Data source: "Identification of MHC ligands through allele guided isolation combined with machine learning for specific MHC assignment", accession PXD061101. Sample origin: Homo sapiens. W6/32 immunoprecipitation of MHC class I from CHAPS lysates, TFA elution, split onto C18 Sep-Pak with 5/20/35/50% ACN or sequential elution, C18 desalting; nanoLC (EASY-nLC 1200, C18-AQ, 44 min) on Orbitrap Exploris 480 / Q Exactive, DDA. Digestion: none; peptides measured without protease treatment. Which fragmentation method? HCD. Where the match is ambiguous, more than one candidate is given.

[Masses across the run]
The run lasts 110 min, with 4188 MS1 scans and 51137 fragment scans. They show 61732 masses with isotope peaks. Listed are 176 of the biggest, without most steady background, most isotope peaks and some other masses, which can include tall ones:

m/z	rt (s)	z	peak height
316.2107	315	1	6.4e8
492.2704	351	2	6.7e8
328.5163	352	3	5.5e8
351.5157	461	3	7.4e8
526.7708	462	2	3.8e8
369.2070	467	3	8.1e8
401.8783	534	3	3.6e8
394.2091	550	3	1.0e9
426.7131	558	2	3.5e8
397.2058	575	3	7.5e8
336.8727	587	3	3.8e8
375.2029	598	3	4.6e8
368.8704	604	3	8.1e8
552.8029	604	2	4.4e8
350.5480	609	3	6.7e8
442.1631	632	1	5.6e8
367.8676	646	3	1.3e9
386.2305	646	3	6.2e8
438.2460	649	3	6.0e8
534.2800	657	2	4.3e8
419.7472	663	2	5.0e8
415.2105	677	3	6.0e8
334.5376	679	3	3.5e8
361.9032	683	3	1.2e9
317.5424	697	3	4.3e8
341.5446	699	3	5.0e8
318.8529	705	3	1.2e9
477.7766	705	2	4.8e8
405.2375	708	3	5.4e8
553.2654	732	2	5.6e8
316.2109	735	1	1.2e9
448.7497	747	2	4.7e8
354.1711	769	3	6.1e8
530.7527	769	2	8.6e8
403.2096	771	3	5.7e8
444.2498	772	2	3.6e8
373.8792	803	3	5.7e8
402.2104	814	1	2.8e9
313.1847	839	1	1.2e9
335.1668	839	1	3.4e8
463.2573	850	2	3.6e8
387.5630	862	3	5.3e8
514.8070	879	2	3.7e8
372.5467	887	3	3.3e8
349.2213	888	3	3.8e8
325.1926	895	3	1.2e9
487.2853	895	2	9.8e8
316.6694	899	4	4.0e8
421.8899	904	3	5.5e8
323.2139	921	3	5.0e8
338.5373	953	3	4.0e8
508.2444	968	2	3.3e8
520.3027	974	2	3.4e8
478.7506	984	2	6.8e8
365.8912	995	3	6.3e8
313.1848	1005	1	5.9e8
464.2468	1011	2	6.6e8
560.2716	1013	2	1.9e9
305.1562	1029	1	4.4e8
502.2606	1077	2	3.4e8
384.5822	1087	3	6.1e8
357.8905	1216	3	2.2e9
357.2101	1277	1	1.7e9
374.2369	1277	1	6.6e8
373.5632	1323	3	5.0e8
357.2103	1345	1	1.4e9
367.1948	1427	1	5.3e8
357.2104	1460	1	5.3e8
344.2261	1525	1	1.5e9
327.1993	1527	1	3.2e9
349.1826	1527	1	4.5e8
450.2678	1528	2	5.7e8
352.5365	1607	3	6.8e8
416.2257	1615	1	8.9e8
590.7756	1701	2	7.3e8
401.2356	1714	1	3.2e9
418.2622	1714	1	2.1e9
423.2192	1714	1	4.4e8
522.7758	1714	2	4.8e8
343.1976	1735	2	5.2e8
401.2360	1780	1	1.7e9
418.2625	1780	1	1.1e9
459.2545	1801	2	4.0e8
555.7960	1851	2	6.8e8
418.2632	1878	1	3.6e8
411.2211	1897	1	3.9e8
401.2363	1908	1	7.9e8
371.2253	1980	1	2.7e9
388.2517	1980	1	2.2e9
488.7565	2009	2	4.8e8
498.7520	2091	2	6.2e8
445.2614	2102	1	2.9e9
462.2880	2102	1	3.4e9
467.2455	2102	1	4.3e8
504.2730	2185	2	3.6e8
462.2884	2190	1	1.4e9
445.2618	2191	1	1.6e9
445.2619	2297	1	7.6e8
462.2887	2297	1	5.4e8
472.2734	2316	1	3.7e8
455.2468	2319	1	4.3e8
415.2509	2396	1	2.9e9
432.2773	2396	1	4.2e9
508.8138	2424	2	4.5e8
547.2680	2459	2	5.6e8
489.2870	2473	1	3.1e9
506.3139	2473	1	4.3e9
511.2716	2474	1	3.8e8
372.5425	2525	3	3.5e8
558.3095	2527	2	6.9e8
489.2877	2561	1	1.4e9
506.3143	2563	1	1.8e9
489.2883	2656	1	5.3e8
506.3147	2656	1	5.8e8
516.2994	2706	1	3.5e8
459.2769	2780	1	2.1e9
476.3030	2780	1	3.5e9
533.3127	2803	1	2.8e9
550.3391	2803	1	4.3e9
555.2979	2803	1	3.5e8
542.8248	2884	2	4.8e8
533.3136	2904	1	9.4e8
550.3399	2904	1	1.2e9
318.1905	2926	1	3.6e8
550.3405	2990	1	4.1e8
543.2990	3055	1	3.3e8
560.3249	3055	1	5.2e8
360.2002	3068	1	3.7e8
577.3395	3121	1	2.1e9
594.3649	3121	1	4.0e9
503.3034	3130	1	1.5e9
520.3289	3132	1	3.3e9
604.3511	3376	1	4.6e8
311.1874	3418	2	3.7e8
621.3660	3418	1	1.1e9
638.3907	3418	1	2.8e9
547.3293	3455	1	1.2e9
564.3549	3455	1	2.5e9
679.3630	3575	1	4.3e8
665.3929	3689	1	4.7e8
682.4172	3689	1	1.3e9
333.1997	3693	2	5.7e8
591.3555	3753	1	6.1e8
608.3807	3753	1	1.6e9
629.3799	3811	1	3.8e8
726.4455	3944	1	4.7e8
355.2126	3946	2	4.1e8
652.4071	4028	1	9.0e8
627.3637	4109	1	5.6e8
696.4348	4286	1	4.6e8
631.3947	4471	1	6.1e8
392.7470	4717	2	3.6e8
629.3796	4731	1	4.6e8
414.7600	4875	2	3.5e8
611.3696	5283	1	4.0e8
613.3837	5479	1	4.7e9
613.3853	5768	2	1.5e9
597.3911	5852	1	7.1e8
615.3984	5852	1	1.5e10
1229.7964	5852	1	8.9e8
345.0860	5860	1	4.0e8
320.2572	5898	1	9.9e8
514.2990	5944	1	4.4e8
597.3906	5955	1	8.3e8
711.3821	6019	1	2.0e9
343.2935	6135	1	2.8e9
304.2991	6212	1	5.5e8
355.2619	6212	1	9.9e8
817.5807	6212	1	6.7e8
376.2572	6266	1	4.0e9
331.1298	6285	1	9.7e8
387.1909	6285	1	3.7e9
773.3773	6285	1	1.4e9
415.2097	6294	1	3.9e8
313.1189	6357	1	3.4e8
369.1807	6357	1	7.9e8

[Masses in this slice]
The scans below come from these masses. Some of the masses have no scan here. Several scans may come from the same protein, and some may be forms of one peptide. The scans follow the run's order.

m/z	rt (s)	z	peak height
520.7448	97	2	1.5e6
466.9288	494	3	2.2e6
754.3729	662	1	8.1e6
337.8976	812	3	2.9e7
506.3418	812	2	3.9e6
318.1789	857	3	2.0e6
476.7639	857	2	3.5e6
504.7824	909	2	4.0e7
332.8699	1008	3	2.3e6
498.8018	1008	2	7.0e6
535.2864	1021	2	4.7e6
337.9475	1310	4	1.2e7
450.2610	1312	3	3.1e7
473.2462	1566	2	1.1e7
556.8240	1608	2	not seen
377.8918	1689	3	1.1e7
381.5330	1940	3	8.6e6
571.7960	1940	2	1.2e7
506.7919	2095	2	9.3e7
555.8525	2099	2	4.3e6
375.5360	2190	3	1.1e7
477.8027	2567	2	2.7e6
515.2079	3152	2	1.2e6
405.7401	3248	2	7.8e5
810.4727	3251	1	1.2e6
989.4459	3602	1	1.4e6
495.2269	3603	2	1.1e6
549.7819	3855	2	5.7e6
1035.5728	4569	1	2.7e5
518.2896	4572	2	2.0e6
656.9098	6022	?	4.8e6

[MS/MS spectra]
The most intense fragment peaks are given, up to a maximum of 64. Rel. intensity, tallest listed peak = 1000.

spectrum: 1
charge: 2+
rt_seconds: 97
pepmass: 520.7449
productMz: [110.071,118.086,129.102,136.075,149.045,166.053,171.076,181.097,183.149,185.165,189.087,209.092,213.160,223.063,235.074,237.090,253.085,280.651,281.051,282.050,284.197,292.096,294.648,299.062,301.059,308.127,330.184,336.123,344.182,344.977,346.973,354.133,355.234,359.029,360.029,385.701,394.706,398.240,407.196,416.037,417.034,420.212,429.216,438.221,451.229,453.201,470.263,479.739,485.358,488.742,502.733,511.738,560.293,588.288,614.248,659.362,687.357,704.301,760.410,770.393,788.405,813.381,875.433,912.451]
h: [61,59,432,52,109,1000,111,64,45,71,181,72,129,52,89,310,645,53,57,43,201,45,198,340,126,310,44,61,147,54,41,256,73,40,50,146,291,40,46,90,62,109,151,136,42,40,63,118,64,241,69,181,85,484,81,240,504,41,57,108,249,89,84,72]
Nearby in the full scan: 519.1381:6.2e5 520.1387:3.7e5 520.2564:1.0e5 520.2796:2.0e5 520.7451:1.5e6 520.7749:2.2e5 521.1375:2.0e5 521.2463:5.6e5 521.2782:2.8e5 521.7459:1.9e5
Fragment ions:
m/z 166.05: y1 +M[Oxidation]
m/z 253.09: y2 +S
m/z 354.13: y3 +T
m/z 453.20: y4 +V
m/z 704.30: y7 +GGH
m/z 209.09: b2 +[Gln->pyro-Glu]-QP
m/z 451.23: b5 +KGG
m/z 588.29: b6 +H
m/z 294.65: b6²⁺
m/z 687.36: b7 +V
m/z 344.18: b7²⁺
m/z 788.41: b8 +T
m/z 394.71: b8²⁺
m/z 875.43: b9 +S
m/z 438.22: b9²⁺
m/z 189.09: y2-CH4SO
m/z 235.07: y2-H2O
m/z 336.12: y3-H2O
m/z 770.39: b8-H2O
m/z 385.70: b8-H2O²⁺
m/z 429.22: b9-H2O²⁺
m/z 181.10: a2
m/z 560.29: a6
m/z 659.36: a7
m/z 760.41: a8
m/z 488.74: precursor-CH4SO²⁺
m/z 511.74: precursor-H2O²⁺
m/z 110.07: imm H
Suggested sequence: [Gln->pyro-Glu]-QPKGGHVTSM[Oxidation] (confident, 99%)

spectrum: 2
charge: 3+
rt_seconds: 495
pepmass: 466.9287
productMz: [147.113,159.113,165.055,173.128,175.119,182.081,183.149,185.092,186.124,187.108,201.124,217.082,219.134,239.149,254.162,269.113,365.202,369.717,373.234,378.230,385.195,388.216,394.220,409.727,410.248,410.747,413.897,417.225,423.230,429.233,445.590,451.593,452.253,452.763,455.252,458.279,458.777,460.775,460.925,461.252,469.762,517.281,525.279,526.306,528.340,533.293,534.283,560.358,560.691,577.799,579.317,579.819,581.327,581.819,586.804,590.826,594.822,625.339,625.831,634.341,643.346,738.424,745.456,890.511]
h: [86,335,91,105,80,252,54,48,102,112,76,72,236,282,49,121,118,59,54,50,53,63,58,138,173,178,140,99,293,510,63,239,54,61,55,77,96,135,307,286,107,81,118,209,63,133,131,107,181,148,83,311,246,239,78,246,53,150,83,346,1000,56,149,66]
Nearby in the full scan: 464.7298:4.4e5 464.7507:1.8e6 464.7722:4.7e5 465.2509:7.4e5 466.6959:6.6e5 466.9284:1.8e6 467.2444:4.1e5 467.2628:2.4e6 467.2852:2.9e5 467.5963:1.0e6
Fragment ions:
m/z 219.13: y2 +SL
m/z 533.29: y5 +GKE
m/z 594.82: y11²⁺
m/z 643.35: y12²⁺ +P
m/z 429.23: y12³⁺
m/z 738.42: b7
m/z 369.72: b7²⁺
m/z 526.31: b10²⁺ +QGK
m/z 590.83: b11²⁺ +E
m/z 634.34: b12²⁺ +S
m/z 201.12: y2-H2O
m/z 175.12: b3-H2O²⁺
m/z 581.82: b11-H2O²⁺
m/z 625.34: b12-H2O²⁺
m/z 625.83: b12-NH3²⁺
m/z 183.15: a2
m/z 460.93: precursor-H2O³⁺
m/z 461.25: precursor-NH3³⁺
Suggested sequence: LPRKGGEQGKESL (confident, 99%)

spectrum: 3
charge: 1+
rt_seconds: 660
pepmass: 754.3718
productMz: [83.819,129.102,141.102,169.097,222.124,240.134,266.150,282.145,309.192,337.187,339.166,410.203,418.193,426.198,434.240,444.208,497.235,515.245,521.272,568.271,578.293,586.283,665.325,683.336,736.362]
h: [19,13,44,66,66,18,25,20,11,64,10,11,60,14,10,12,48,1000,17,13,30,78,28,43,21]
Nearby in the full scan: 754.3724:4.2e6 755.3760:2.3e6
Fragment ions:
m/z 418.19: y5
m/z 515.25: y6 +P
m/z 586.28: y7 +A
m/z 683.34: y8 +P
m/z 169.10: b2 +AP
m/z 240.13: b3 +A
m/z 337.19: b4 +P
m/z 434.24: b5 +P
m/z 521.27: b6 +S
m/z 578.29: b7 +G
m/z 665.33: b8 +S
m/z 497.24: y6-H2O
m/z 568.27: y7-H2O
m/z 141.10: a2
m/z 309.19: a4
m/z 736.36: precursor-H2O
m/z 266.15: int. PAP
m/z 282.15: int. PPS
m/z 339.17: int. PPSG
m/z 426.20: int. PPSGS
Suggested sequence: APAPPSGSA (confident, 99%)

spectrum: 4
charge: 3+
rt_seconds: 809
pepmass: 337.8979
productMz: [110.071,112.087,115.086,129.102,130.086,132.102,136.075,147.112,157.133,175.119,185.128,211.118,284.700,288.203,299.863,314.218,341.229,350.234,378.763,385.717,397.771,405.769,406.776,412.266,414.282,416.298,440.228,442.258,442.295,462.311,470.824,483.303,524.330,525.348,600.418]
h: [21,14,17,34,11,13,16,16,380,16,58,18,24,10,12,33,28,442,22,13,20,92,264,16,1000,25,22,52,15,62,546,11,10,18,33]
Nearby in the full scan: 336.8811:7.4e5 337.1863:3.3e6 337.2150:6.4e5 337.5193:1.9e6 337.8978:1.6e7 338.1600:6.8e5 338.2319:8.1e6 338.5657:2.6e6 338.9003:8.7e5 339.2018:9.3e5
Fragment ions:
m/z 147.11: y1 +K
m/z 416.30: y3 +IR
m/z 600.42: y5 +AL
m/z 378.76: y6²⁺ +R
m/z 414.28: y7²⁺ +A
m/z 470.82: y8²⁺ +L
m/z 314.22: y8³⁺
m/z 185.13: b2 +AL
m/z 412.27: b4 +AR
m/z 483.30: b5 +A
m/z 129.10: y1-H2O
m/z 130.09: y1-NH3
m/z 405.77: y7-NH3²⁺
m/z 462.31: y8-NH3²⁺
m/z 157.13: a2
m/z 341.23: int. LAR
m/z 112.09: imm R-NH3
Suggested sequence: ALARALIRK (fairly confident, 95%)

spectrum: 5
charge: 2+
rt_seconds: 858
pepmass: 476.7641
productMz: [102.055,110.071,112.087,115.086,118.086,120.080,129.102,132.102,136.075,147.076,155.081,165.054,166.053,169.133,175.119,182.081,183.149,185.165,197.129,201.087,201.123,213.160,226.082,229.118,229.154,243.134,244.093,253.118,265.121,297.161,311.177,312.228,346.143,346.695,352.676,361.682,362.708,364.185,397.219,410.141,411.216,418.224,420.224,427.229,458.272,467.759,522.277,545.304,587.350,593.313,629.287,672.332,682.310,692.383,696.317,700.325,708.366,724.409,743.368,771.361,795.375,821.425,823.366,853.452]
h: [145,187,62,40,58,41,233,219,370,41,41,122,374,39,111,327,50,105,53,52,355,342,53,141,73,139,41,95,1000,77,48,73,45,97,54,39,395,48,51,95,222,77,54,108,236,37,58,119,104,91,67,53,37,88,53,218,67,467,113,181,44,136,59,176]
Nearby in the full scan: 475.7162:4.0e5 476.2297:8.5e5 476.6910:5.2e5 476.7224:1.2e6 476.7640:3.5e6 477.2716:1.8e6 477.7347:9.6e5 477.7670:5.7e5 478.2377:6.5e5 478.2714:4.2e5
Fragment ions:
m/z 132.10: y1 +L
m/z 587.35: y5
m/z 724.41: y6 +H
m/z 362.71: y6²⁺
m/z 853.45: y7 +E
m/z 427.23: y7²⁺
m/z 229.12: b2 +VE
m/z 522.28: b4 +HR
m/z 311.18: b5²⁺ +V
m/z 692.38: b6 +A
m/z 346.70: b6²⁺
m/z 821.43: b7 +E
m/z 411.22: b7²⁺
m/z 243.13: y2-H2O
m/z 418.22: y7-H2O²⁺
m/z 201.12: a2
m/z 467.76: precursor-H2O²⁺
m/z 102.06: imm E
m/z 110.07: imm H
m/z 112.09: imm R-NH3
Suggested sequence: VEHRVAEL (confident, 99%)

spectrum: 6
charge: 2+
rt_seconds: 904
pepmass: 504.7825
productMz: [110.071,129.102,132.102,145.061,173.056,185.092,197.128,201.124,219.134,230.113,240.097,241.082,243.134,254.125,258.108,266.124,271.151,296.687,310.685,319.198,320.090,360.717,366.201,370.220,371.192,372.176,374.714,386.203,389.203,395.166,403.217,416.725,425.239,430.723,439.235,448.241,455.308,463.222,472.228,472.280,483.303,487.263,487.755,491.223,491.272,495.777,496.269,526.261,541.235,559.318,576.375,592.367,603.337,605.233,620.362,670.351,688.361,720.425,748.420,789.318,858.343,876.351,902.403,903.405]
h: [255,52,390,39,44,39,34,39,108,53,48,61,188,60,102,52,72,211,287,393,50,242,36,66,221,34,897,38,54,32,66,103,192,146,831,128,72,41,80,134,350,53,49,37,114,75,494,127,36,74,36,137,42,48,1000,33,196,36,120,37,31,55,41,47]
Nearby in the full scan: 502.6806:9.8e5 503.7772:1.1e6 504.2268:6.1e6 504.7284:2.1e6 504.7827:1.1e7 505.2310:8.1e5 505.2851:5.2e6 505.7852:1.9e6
Fragment ions:
m/z 132.10: y1 +L
m/z 389.20: y3 +QE
m/z 526.26: y4 +H
m/z 271.15: b2 +NR
m/z 370.22: b3 +V
m/z 483.30: b4 +L
m/z 620.36: b5 +H
m/z 310.69: b5²⁺
m/z 748.42: b6 +Q
m/z 374.71: b6²⁺
m/z 439.24: b7²⁺ +E
m/z 243.13: y2-H2O
m/z 371.19: y3-H2O
m/z 372.18: y3-NH3
m/z 254.13: b2-NH3
m/z 603.34: b5-NH3
m/z 366.20: b6-NH3²⁺
m/z 430.72: b7-NH3²⁺
m/z 455.31: a4
m/z 592.37: a5
m/z 720.43: a6
m/z 495.78: precursor-H2O²⁺
m/z 496.27: precursor-NH3²⁺
m/z 230.11: int. QE-CO
m/z 240.10: int. QE-H2O
m/z 258.11: int. QE
m/z 266.12: int. HQ
m/z 395.17: int. HQE
m/z 110.07: imm H
Suggested sequence: NRVLHQEL (confident, 99%)

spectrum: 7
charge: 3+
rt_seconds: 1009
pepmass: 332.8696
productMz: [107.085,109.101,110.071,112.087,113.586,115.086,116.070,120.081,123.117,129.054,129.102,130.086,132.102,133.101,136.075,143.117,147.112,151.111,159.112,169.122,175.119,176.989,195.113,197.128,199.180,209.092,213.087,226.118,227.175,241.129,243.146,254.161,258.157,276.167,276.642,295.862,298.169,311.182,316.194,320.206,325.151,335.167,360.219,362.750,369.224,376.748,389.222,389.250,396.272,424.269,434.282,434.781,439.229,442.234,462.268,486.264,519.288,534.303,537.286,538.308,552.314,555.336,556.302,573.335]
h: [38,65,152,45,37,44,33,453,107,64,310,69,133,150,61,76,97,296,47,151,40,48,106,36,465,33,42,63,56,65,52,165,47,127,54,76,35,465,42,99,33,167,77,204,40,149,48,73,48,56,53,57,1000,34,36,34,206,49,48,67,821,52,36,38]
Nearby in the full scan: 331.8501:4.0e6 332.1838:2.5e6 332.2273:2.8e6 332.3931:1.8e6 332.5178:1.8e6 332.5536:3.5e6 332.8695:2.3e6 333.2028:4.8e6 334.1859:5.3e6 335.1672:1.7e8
Fragment ions:
m/z 132.10: y1 +L
m/z 573.34: y5
m/z 254.16: b2 +RP
m/z 311.18: b3 +G
m/z 424.27: b4 +L
m/z 538.31: b5 +N
m/z 369.22: b7²⁺ +KA
m/z 360.22: b7-H2O²⁺
m/z 396.27: a4
m/z 112.09: imm R-NH3
Suggested sequence: RPGLNKAQL (fairly confident, 90%)

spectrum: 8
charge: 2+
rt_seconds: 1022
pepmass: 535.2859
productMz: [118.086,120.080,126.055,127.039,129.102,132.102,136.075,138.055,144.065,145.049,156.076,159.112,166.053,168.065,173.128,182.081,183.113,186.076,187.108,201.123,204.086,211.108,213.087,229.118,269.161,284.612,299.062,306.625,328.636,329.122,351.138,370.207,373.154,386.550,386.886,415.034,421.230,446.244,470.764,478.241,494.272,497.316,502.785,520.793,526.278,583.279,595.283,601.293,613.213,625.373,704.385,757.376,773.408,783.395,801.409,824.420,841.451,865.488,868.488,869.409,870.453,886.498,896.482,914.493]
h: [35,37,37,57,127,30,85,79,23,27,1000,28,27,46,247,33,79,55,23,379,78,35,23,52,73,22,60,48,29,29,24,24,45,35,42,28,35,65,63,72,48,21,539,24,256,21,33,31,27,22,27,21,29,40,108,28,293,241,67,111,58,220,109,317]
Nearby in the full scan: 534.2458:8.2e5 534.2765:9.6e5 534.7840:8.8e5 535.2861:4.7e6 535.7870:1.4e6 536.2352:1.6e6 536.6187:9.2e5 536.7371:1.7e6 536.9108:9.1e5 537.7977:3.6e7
Fragment ions:
m/z 156.08: y1 +H
m/z 269.16: y2 +L
m/z 370.21: y3 +T
m/z 625.37: y5 +RV
m/z 841.45: y7 +SE
m/z 421.23: y7²⁺
m/z 470.76: y8²⁺ +V
m/z 229.12: b2 +EV
m/z 601.29: b5 +SER
m/z 801.41: b7 +VT
m/z 914.49: b8 +L
m/z 824.42: y7-NH3
m/z 211.11: b2-H2O
m/z 583.28: b5-H2O
m/z 783.40: b7-H2O
m/z 896.48: b8-H2O
m/z 201.12: a2
m/z 886.50: a8
m/z 526.28: precursor-H2O²⁺
m/z 159.11: int. VS-CO
m/z 187.11: int. VS
Suggested sequence: EVSERVTLH (confident, 99%)

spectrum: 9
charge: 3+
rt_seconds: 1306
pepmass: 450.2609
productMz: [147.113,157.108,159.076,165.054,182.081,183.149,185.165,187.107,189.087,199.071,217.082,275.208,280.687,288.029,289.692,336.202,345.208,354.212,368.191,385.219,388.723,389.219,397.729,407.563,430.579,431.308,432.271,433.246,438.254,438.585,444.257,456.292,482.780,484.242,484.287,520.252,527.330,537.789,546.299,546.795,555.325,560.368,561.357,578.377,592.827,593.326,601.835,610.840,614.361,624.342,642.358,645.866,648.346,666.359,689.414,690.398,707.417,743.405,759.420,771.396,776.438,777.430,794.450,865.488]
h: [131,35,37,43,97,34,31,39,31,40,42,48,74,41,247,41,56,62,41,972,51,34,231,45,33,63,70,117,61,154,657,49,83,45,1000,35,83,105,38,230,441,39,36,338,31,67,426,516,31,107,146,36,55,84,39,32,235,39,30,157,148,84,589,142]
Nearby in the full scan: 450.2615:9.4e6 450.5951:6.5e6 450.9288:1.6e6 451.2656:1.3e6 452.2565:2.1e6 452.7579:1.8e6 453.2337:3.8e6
Fragment ions:
m/z 147.11: y1 +K
m/z 275.21: y2 +K
m/z 431.31: y3 +R
m/z 578.38: y4 +F
m/z 289.69: y4²⁺
m/z 707.42: y5 +E
m/z 354.21: y5²⁺
m/z 794.45: y6 +S
m/z 397.73: y6²⁺
m/z 865.49: y7 +A
m/z 433.25: y7²⁺
m/z 482.78: y8²⁺ +V
m/z 385.22: b3 +RLD
m/z 484.29: b4 +V
m/z 555.33: b5 +A
m/z 642.36: b6 +S
m/z 771.40: b7 +E
m/z 537.79: b9²⁺ +FR
m/z 601.84: b10²⁺ +K
m/z 560.37: y4-H2O
m/z 689.41: y5-H2O
m/z 690.40: y5-NH3
m/z 345.21: y5-H2O²⁺
m/z 776.44: y6-H2O
m/z 777.43: y6-NH3
m/z 388.72: y6-H2O²⁺
m/z 389.22: y6-NH3²⁺
m/z 368.19: b3-NH3
m/z 624.34: b6-H2O
m/z 592.83: b10-H2O²⁺
m/z 593.33: b10-NH3²⁺
m/z 456.29: a4
m/z 527.33: a5
m/z 614.36: a6
m/z 743.41: a7
m/z 444.26: precursor-H2O³⁺
m/z 159.08: int. AS
m/z 189.09: int. SE-CO
m/z 199.07: int. SE-H2O
m/z 217.08: int. SE
m/z 432.27: int. FRK
m/z 520.25: int. SEFR
Suggested sequence: RLDVASEFRKK (confident, 99%)

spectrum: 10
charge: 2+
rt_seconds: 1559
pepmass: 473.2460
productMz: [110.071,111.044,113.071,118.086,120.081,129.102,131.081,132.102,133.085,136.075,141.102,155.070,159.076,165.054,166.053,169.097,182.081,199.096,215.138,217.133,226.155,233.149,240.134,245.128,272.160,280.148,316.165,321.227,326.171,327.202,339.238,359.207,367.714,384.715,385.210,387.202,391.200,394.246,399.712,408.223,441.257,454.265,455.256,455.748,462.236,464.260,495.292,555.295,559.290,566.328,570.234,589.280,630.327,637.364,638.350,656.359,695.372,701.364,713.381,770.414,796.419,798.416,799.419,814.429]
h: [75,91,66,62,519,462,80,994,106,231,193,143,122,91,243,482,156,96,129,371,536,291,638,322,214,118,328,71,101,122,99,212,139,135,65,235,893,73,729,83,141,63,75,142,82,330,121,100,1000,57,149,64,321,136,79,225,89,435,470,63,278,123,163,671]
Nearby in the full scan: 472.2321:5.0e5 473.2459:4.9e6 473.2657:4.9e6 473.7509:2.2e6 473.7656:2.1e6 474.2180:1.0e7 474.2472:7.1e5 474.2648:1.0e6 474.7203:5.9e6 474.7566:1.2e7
Fragment ions:
m/z 166.05: y1 +M[Oxidation]
m/z 391.20: y3 +PK
m/z 462.24: y4 +A
m/z 559.29: y5 +P
m/z 280.15: y5²⁺
m/z 630.33: y6 +A
m/z 701.36: y7 +A
m/z 798.42: y8 +P
m/z 399.71: y8²⁺
m/z 245.13: b2 +FP
m/z 316.17: b3 +A
m/z 387.20: b4 +A
m/z 555.30: b6 +PA
m/z 327.20: y3-CH4SO
m/z 495.29: y5-CH4SO
m/z 566.33: y6-CH4SO
m/z 637.36: y7-CH4SO
m/z 367.71: y8-CH4SO²⁺
m/z 217.13: a2
m/z 359.21: a4
m/z 240.13: int. PAA
m/z 394.25: int. PAPK
m/z 408.22: int. PAAPA
m/z 120.08: imm F
Suggested sequence: FPAAPAPKM[Oxidation] (confident, 99%)

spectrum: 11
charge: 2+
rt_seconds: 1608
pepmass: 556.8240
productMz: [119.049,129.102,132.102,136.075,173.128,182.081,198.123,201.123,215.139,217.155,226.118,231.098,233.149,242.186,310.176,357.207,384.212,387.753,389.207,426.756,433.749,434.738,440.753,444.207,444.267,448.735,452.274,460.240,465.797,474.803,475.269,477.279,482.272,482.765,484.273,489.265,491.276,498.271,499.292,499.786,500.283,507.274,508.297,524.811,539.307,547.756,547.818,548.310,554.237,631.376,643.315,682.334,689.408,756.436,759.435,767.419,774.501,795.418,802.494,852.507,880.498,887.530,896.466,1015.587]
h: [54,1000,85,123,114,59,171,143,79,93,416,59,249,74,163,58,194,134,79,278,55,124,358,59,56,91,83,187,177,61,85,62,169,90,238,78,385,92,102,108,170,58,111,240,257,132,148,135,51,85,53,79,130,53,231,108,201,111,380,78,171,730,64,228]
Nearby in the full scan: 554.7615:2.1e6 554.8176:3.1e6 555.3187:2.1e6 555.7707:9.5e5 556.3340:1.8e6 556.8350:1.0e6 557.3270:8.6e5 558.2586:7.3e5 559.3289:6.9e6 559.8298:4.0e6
Fragment ions:
m/z 132.10: y1 +L
m/z 233.15: y2 +T
m/z 631.38: y5 +REI
m/z 759.44: y6 +Q
m/z 887.53: y7 +K
m/z 444.27: y7²⁺
m/z 1015.59: y8 +Q
m/z 508.30: y8²⁺
m/z 226.12: b2 +PQ
m/z 482.27: b4 +KQ
m/z 767.42: b6 +RE
m/z 384.21: b6²⁺
m/z 880.50: b7 +I
m/z 440.75: b7²⁺
m/z 491.28: b8²⁺ +T
m/z 215.14: y2-H2O
m/z 499.29: y8-H2O²⁺
m/z 499.79: y8-NH3²⁺
m/z 482.77: b8-NH3²⁺
m/z 198.12: a2
m/z 852.51: a7
m/z 547.82: precursor-H2O²⁺
m/z 548.31: precursor-NH3²⁺
m/z 500.28: int. REIT
Suggested sequence: PQKQREITL (confident, 99%)

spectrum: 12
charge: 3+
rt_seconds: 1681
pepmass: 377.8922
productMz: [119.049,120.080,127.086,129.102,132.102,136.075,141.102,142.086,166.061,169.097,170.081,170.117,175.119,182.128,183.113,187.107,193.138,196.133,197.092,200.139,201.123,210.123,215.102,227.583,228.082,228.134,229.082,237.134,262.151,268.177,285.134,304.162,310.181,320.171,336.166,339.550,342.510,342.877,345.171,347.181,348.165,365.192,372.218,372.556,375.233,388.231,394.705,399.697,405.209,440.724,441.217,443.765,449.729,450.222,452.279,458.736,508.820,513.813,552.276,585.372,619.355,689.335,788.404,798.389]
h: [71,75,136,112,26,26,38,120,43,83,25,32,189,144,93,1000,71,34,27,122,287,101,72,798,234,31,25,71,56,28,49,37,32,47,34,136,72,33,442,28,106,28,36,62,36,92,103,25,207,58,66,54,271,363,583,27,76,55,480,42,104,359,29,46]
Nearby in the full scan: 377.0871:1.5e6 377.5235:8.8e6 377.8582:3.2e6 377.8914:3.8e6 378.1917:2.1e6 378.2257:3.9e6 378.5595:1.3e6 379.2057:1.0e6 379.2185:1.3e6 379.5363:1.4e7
Fragment ions:
m/z 175.12: y1 +R
m/z 262.15: y2 +S
m/z 375.23: y3 +L
m/z 619.36: y5 +PF
m/z 310.18: y5²⁺
m/z 388.23: y6²⁺ +R
m/z 452.28: y7²⁺ +K
m/z 508.82: y8²⁺ +L
m/z 339.55: y8³⁺
m/z 443.77: y7-NH3²⁺
m/z 201.12: a2
m/z 372.22: precursor-NH3³⁺
m/z 120.08: imm F
Suggested sequence: DLKRPFLSR (confident, 99%)

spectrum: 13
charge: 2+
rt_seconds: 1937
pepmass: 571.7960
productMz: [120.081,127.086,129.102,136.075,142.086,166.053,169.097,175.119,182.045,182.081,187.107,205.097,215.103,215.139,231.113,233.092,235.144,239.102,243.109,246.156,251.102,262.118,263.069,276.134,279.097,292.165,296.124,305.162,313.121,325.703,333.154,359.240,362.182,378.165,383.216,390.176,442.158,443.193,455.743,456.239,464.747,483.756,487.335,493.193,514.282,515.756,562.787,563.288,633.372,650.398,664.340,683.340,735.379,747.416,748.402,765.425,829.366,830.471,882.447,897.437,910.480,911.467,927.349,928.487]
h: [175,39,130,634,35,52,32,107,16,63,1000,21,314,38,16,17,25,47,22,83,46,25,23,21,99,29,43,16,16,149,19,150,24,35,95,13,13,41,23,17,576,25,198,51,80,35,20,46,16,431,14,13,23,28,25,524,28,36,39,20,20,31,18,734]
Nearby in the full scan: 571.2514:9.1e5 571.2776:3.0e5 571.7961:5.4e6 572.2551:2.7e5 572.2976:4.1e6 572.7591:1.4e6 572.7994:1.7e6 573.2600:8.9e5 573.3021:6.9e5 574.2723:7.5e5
Fragment ions:
m/z 175.12: y1 +R
m/z 246.16: y2 +A
m/z 359.24: y3 +I
m/z 487.34: y4 +K
m/z 650.40: y5 +Y
m/z 325.70: y5²⁺
m/z 765.43: y6 +D
m/z 383.22: y6²⁺
m/z 928.49: y7 +Y
m/z 464.75: y7²⁺
m/z 514.28: y8²⁺ +V
m/z 215.10: b2 +DV
m/z 378.17: b3 +Y
m/z 493.19: b4 +D
m/z 897.44: b7 +YKI
m/z 633.37: y5-NH3
m/z 747.42: y6-H2O
m/z 748.40: y6-NH3
m/z 910.48: y7-H2O
m/z 911.47: y7-NH3
m/z 455.74: y7-H2O²⁺
m/z 456.24: y7-NH3²⁺
m/z 187.11: a2
m/z 562.79: precursor-H2O²⁺
m/z 251.10: int. YD-CO
m/z 279.10: int. YD
m/z 292.17: int. YK
m/z 442.16: int. YDY
m/z 136.08: imm Y
Suggested sequence: DVYDYKIAR (confident, 99%)

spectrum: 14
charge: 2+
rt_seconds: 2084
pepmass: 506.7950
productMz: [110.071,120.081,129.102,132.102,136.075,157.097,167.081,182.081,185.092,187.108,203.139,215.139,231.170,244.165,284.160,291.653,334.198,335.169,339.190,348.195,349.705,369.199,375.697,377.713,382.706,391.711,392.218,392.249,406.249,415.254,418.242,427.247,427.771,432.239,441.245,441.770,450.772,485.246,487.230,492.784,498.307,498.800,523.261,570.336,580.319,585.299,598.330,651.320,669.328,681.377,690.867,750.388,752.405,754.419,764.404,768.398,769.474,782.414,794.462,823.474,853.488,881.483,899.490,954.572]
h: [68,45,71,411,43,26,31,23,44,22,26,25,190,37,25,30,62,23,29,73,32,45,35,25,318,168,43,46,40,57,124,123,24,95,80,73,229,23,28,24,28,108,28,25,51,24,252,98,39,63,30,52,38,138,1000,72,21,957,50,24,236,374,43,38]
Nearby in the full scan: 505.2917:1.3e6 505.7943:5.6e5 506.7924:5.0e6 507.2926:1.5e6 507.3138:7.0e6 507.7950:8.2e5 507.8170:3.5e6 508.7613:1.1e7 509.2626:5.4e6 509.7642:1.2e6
Fragment ions:
m/z 132.10: y1 +L
m/z 231.17: y2 +V
m/z 415.25: y4 +PS
m/z 899.49: y9
m/z 598.33: b6
m/z 348.20: b7²⁺ +P
m/z 782.41: b8 +S
m/z 391.71: b8²⁺
m/z 881.48: b9 +V
m/z 441.25: b9²⁺
m/z 580.32: b6-H2O
m/z 339.19: b7-H2O²⁺
m/z 764.40: b8-H2O
m/z 382.71: b8-H2O²⁺
m/z 432.24: b9-H2O²⁺
m/z 570.34: a6
m/z 754.42: a8
m/z 853.49: a9
m/z 157.10: int. SP-CO
m/z 167.08: int. SP-H2O
m/z 185.09: int. SP
m/z 187.11: int. SV
m/z 284.16: int. PSV
m/z 485.25: int. PRGSS
Suggested sequence: LPRGSSPSVL (fairly confident, 95%)

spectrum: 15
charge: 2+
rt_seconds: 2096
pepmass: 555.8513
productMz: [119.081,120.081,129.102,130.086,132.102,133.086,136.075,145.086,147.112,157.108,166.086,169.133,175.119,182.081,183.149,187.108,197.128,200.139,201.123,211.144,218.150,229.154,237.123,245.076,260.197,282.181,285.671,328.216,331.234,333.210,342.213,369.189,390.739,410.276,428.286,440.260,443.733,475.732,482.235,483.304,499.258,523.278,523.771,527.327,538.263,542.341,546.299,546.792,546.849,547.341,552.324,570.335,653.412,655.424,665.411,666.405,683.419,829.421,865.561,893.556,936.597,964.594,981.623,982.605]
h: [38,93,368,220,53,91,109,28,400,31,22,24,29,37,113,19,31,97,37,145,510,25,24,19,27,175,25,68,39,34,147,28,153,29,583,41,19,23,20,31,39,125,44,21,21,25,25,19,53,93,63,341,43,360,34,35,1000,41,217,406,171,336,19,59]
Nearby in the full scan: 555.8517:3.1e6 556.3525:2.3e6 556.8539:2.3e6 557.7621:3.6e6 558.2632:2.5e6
Fragment ions:
m/z 147.11: y1 +K
m/z 218.15: y2 +A
m/z 331.23: y3 +L
m/z 428.29: y4 +P
m/z 483.30: b4
m/z 570.34: b5 +S
m/z 285.67: b5²⁺
m/z 683.42: b6 +I
m/z 342.21: b6²⁺
m/z 390.74: b7²⁺ +P
m/z 893.56: b8 +L
m/z 964.59: b9 +A
m/z 129.10: y1-H2O
m/z 130.09: y1-NH3
m/z 200.14: y2-H2O
m/z 201.12: y2-NH3
m/z 410.28: y4-H2O
m/z 552.32: b5-H2O
m/z 665.41: b6-H2O
m/z 333.21: b6-H2O²⁺
m/z 542.34: a5
m/z 655.42: a6
m/z 865.56: a8
m/z 936.60: a9
m/z 546.85: precursor-H2O²⁺
m/z 547.34: precursor-NH3²⁺
m/z 183.15: int. IP-CO
m/z 211.14: int. IP
m/z 282.18: int. PLA
Suggested sequence: RVINSIPLAK (confident, 99%)

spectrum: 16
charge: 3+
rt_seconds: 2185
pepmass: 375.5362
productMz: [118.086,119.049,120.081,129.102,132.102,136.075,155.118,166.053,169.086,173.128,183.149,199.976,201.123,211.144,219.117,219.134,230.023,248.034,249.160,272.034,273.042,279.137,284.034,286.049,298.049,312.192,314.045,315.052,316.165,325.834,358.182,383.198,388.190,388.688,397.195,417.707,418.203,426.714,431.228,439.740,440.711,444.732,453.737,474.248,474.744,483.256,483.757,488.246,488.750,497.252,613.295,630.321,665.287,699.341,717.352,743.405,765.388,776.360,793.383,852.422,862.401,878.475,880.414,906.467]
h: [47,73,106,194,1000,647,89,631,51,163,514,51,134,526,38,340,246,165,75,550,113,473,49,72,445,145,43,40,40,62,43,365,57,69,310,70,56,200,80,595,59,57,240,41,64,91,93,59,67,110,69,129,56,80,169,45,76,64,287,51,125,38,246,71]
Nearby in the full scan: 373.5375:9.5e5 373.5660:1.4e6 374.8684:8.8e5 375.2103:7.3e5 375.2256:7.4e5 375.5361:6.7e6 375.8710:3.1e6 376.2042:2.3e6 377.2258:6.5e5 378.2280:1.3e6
Fragment ions: none made
Suggested sequence: none found

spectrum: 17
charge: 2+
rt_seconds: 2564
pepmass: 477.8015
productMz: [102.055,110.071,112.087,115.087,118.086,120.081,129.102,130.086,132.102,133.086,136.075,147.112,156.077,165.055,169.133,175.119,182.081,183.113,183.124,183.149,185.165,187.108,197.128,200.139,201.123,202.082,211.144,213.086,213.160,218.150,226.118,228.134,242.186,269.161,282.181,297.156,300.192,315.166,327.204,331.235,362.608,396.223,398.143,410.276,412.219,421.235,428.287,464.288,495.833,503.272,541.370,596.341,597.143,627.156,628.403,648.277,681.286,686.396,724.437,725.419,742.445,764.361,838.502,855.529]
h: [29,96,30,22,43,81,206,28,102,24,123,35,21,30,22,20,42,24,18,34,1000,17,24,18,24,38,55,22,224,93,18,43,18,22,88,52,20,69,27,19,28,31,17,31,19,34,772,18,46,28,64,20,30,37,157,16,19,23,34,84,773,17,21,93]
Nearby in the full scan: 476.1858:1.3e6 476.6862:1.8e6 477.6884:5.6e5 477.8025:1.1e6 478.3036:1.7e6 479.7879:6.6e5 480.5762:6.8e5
Compared with scan 15, the neutral mass is about 156.10 Da lighter. Recurring here: scan 15's y1, y2, y3 and y4. Shifted by that mass: scan 15's b4 to 327.20 (b3 here).
Fragment ions:
m/z 147.11: y1 +K
m/z 218.15: y2 +A
m/z 331.24: y3 +L
m/z 428.29: y4 +P
m/z 541.37: y5 +I
m/z 628.40: y6 +S
m/z 742.45: y7 +N
m/z 855.53: y8 +I
m/z 213.16: b2 +VI
m/z 327.20: b3 +N
m/z 129.10: y1-H2O
m/z 130.09: y1-NH3
m/z 200.14: y2-H2O
m/z 201.12: y2-NH3
m/z 410.28: y4-H2O
m/z 724.44: y7-H2O
m/z 725.42: y7-NH3
m/z 838.50: y8-NH3
m/z 396.22: b4-H2O
m/z 185.17: a2
m/z 183.15: int. IP-CO
m/z 202.08: int. NS
m/z 211.14: int. IP
m/z 228.13: int. IN
m/z 282.18: int. PLA
m/z 297.16: int. INS-H2O
m/z 315.17: int. INS
m/z 412.22: int. NSIP
Suggested sequence: VINSIPLAK (confident, 99%)

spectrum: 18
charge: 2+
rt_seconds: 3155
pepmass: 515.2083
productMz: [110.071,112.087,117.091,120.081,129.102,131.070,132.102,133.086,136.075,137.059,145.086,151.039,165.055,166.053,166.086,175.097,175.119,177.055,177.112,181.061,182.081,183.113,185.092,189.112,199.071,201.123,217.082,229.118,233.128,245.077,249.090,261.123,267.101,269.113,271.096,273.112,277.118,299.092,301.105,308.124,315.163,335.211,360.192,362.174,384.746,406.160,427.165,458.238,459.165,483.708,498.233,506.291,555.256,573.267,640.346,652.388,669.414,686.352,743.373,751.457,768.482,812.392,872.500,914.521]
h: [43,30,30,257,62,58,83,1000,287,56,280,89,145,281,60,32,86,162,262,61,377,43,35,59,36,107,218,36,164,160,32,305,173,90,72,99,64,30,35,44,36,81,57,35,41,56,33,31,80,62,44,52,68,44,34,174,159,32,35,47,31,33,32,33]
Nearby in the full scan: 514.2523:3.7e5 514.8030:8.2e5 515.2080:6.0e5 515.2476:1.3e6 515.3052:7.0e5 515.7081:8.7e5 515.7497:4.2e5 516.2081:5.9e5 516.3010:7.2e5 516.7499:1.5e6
Fragment ions:
m/z 166.05: y1 +M[Oxidation]
m/z 267.10: y2 +T
m/z 245.08: b2 +DE
m/z 249.09: y2-H2O
m/z 362.17: y3-H2O
m/z 217.08: a2
m/z 120.08: imm F
Suggested sequence: DEFEELTM[Oxidation] (fairly confident, 90%)

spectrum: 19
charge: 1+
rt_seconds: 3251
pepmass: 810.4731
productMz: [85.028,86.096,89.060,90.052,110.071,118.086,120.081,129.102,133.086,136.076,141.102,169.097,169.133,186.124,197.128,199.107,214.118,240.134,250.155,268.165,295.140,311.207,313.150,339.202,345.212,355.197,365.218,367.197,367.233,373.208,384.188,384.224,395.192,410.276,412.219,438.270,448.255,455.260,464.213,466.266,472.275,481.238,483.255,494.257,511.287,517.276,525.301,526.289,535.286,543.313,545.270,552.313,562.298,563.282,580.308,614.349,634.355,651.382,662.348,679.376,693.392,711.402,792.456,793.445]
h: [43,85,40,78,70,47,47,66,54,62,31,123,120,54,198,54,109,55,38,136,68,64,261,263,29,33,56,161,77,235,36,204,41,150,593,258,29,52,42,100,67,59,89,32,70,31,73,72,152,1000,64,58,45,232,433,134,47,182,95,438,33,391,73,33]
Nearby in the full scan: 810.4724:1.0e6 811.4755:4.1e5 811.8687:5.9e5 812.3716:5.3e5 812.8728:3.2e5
Fragment ions:
m/z 345.21: y3 +NVL
m/z 543.31: y5 +PT
m/z 614.35: y6 +A
m/z 711.40: y7 +P
m/z 197.13: b2 +VP
m/z 268.17: b3 +A
m/z 365.22: b4 +P
m/z 466.27: b5 +T
m/z 580.31: b6 +N
m/z 679.38: b7 +V
m/z 525.30: y5-H2O
m/z 526.29: y5-NH3
m/z 693.39: y7-H2O
m/z 448.26: b5-H2O
m/z 562.30: b6-H2O
m/z 563.28: b6-NH3
m/z 662.35: b7-NH3
m/z 169.13: a2
m/z 438.27: a5
m/z 552.31: a6
m/z 651.38: a7
m/z 792.46: precursor-H2O
m/z 793.45: precursor-NH3
m/z 141.10: int. PA-CO
m/z 169.10: int. PA
m/z 186.12: int. NV-CO
m/z 199.11: int. PT
m/z 214.12: int. NV
m/z 295.14: int. PTN-H2O
m/z 313.15: int. PTN
m/z 367.20: int. PAPT
m/z 384.19: int. APTN
m/z 412.22: int. PTNV
m/z 481.24: int. PAPTN
m/z 86.10: imm L/I
Suggested sequence: VPAPTNVL (confident, 99%)

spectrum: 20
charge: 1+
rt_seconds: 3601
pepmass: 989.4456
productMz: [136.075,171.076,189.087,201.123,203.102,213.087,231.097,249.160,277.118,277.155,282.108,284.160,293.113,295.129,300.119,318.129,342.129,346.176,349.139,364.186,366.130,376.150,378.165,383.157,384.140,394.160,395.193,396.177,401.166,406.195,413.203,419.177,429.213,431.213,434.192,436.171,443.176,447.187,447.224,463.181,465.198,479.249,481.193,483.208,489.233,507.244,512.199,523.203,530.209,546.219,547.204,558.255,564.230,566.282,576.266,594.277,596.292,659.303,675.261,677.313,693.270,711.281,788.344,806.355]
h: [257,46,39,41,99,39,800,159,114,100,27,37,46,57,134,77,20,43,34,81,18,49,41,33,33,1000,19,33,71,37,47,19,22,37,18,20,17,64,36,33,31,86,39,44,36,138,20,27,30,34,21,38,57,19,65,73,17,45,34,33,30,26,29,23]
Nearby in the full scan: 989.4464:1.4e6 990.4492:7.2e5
Fragment ions:
m/z 295.13: y2 +EF
m/z 396.18: y3 +T
m/z 483.21: y4 +S
m/z 596.29: y5 +I
m/z 231.10: b2 +TE
m/z 394.16: b3 +Y
m/z 507.24: b4 +I
m/z 594.28: b5 +S
m/z 277.12: y2-H2O
m/z 378.17: y3-H2O
m/z 465.20: y4-H2O
m/z 489.23: b4-H2O
m/z 576.27: b5-H2O
m/z 677.31: b6-H2O
m/z 806.36: b7-H2O
m/z 203.10: a2
m/z 479.25: a4
m/z 566.28: a5
m/z 171.08: int. ST-H2O
m/z 189.09: int. ST
m/z 201.12: int. IS
m/z 249.16: int. YI-CO
m/z 277.16: int. YI
m/z 293.11: int. EY
m/z 300.12: int. STE-H2O
m/z 318.13: int. STE
m/z 346.18: int. YIS-H2O
m/z 364.19: int. YIS
m/z 406.20: int. EYI
m/z 431.21: int. ISTE
m/z 136.08: imm Y
Suggested sequence: TEYISTEF (confident, 99%)

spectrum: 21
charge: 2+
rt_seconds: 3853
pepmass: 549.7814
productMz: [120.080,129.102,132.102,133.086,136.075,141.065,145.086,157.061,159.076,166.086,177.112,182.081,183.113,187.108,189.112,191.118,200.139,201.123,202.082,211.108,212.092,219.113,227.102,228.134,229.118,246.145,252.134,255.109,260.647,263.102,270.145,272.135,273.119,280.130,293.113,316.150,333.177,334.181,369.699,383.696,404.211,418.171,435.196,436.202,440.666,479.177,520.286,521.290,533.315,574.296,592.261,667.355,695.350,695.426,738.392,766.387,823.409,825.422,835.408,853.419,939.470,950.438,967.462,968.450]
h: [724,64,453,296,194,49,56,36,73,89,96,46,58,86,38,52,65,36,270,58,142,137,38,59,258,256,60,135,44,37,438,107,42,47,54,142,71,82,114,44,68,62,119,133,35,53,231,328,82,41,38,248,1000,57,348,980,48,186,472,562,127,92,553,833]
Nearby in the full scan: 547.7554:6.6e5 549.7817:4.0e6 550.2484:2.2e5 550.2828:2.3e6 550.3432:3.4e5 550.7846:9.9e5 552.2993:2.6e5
Fragment ions:
m/z 132.10: y1 +L
m/z 246.15: y2 +N
m/z 333.18: y3 +S
m/z 404.21: y4 +A
m/z 272.14: b2 +DR
m/z 435.20: b3 +Y
m/z 695.35: b5 +IF
m/z 766.39: b6 +A
m/z 383.70: b6²⁺
m/z 853.42: b7 +S
m/z 967.46: b8 +N
m/z 228.13: y2-H2O
m/z 229.12: y2-NH3
m/z 316.15: y3-NH3
m/z 255.11: b2-NH3
m/z 418.17: b3-NH3
m/z 835.41: b7-H2O
m/z 950.44: b8-NH3
m/z 667.36: a5
m/z 738.39: a6
m/z 825.42: a7
m/z 939.47: a8
m/z 141.07: int. AS-H2O
m/z 159.08: int. AS
m/z 191.12: int. FA-CO
m/z 202.08: int. SN
m/z 219.11: int. FA
m/z 273.12: int. ASN
m/z 120.08: imm F
m/z 136.08: imm Y
Suggested sequence: DRYIFASNL (confident, 99%)

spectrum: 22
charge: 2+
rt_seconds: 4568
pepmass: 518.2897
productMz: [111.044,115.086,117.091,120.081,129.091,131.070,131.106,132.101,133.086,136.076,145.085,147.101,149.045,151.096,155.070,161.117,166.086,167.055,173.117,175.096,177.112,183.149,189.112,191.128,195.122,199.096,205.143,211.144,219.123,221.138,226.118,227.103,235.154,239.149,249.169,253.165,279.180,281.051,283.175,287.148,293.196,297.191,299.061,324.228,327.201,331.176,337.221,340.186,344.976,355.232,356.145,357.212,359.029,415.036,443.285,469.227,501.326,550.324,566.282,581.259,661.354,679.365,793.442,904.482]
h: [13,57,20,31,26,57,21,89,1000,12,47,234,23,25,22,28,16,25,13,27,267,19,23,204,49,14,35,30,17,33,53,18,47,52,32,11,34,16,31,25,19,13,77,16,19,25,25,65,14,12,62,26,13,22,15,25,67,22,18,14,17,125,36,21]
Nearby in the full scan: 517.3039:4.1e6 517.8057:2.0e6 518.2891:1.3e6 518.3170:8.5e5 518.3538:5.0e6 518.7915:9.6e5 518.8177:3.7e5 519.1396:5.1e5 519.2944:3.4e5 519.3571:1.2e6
Fragment ions:
m/z 132.10: y1 +L
m/z 357.21: y3 +PQ
m/z 211.14: b2 +LP
m/z 324.23: b3 +L
m/z 550.32: b5 +PE
m/z 679.37: b6 +E
m/z 904.48: b8 +PQ
m/z 340.19: y3-NH3
m/z 469.23: y4-NH3
m/z 661.35: b6-H2O
m/z 183.15: a2
Suggested sequence: LPLPEEPQL (fairly confident, 90%)

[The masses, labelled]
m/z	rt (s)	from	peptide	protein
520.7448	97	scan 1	[Gln->pyro-Glu]-QPKGGHVTSM[Oxidation]	KMT2D
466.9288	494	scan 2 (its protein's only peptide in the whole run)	LPRKGGEQGKESL	CEP68 (rests on one peptide)
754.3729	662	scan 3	APAPPSGSA	ADM
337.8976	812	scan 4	ALARALIRK	TAP1
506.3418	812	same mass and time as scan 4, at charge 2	ALARALIRK	TAP1
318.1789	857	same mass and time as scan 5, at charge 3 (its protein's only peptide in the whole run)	VEHRVAEL	TTI1 (rests on one peptide)
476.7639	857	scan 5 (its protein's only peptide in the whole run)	VEHRVAEL	TTI1 (rests on one peptide)
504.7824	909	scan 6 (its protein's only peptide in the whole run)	NRVLHQEL	AMOTL1 (rests on one peptide)
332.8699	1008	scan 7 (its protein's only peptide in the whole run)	RPGLNKAQL	SAP30 (rests on one peptide)
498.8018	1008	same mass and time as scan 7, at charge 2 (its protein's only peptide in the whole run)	RPGLNKAQL	SAP30 (rests on one peptide)
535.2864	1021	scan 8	EVSERVTLH	ODR4
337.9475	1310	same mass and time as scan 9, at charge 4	RLDVASEFRKK	ADM
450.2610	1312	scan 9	RLDVASEFRKK	ADM
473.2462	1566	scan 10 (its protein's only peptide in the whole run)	FPAAPAPKM[Oxidation]	RBM47 (rests on one peptide)
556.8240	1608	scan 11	PQKQREITL	DDX21
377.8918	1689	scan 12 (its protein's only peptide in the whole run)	DLKRPFLSR	UQCRFS1P1 (or a close relative) (rests on one peptide)
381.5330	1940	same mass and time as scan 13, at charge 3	DVYDYKIAR	PAF1
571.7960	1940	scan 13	DVYDYKIAR	PAF1
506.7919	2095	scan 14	LPRGSSPSVL	TGIF2
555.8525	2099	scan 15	RVINSIPLAK	CEP57
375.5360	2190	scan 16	no label	-
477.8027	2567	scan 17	VINSIPLAK	CEP57
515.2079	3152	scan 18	DEFEELTM[Oxidation]	DCK
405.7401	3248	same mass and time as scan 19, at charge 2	VPAPTNVL	TGIF2
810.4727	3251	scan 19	VPAPTNVL	TGIF2
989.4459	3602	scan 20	TEYISTEF	PAF1
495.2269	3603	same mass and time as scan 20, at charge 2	TEYISTEF	PAF1
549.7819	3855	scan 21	DRYIFASNL	DCK
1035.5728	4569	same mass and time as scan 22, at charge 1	LPLPEEPQL	KMT2D
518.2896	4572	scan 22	LPLPEEPQL	KMT2D
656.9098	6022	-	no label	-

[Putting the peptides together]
- Scans 1 and 22: 2 peptides of Histone-lysine N-methyltransferase 2D (KMT2D, O14686). These scans cover residues 395-404 and 726-734 of its 5537 residues.
- Scans 3 and 9: 2 peptides of Pro-adrenomedullin (ADM, P35318). These scans cover residues 23-33 and 173-181 of its 185 residues.
- Scans 13 and 20: 2 peptides of RNA polymerase II-associated factor 1 homolog (PAF1, Q8N7H5). These scans cover residues 134-141 and 285-293 of its 531 residues.
- Scans 14 and 19: 2 peptides of Homeobox protein TGIF2 (TGIF2, Q9GZN2). These scans cover residues 105-114 and 118-125 of its 237 residues.
- Scans 15 and 17: 2 peptides of Centrosomal protein of 57 kDa (CEP57, Q86XR8). These scans cover residues 325-334 of its 500 residues.
- Scans 18 and 21: 2 peptides of Deoxycytidine kinase (DCK, P27707). These scans cover residues 66-73 and 133-141 of its 260 residues.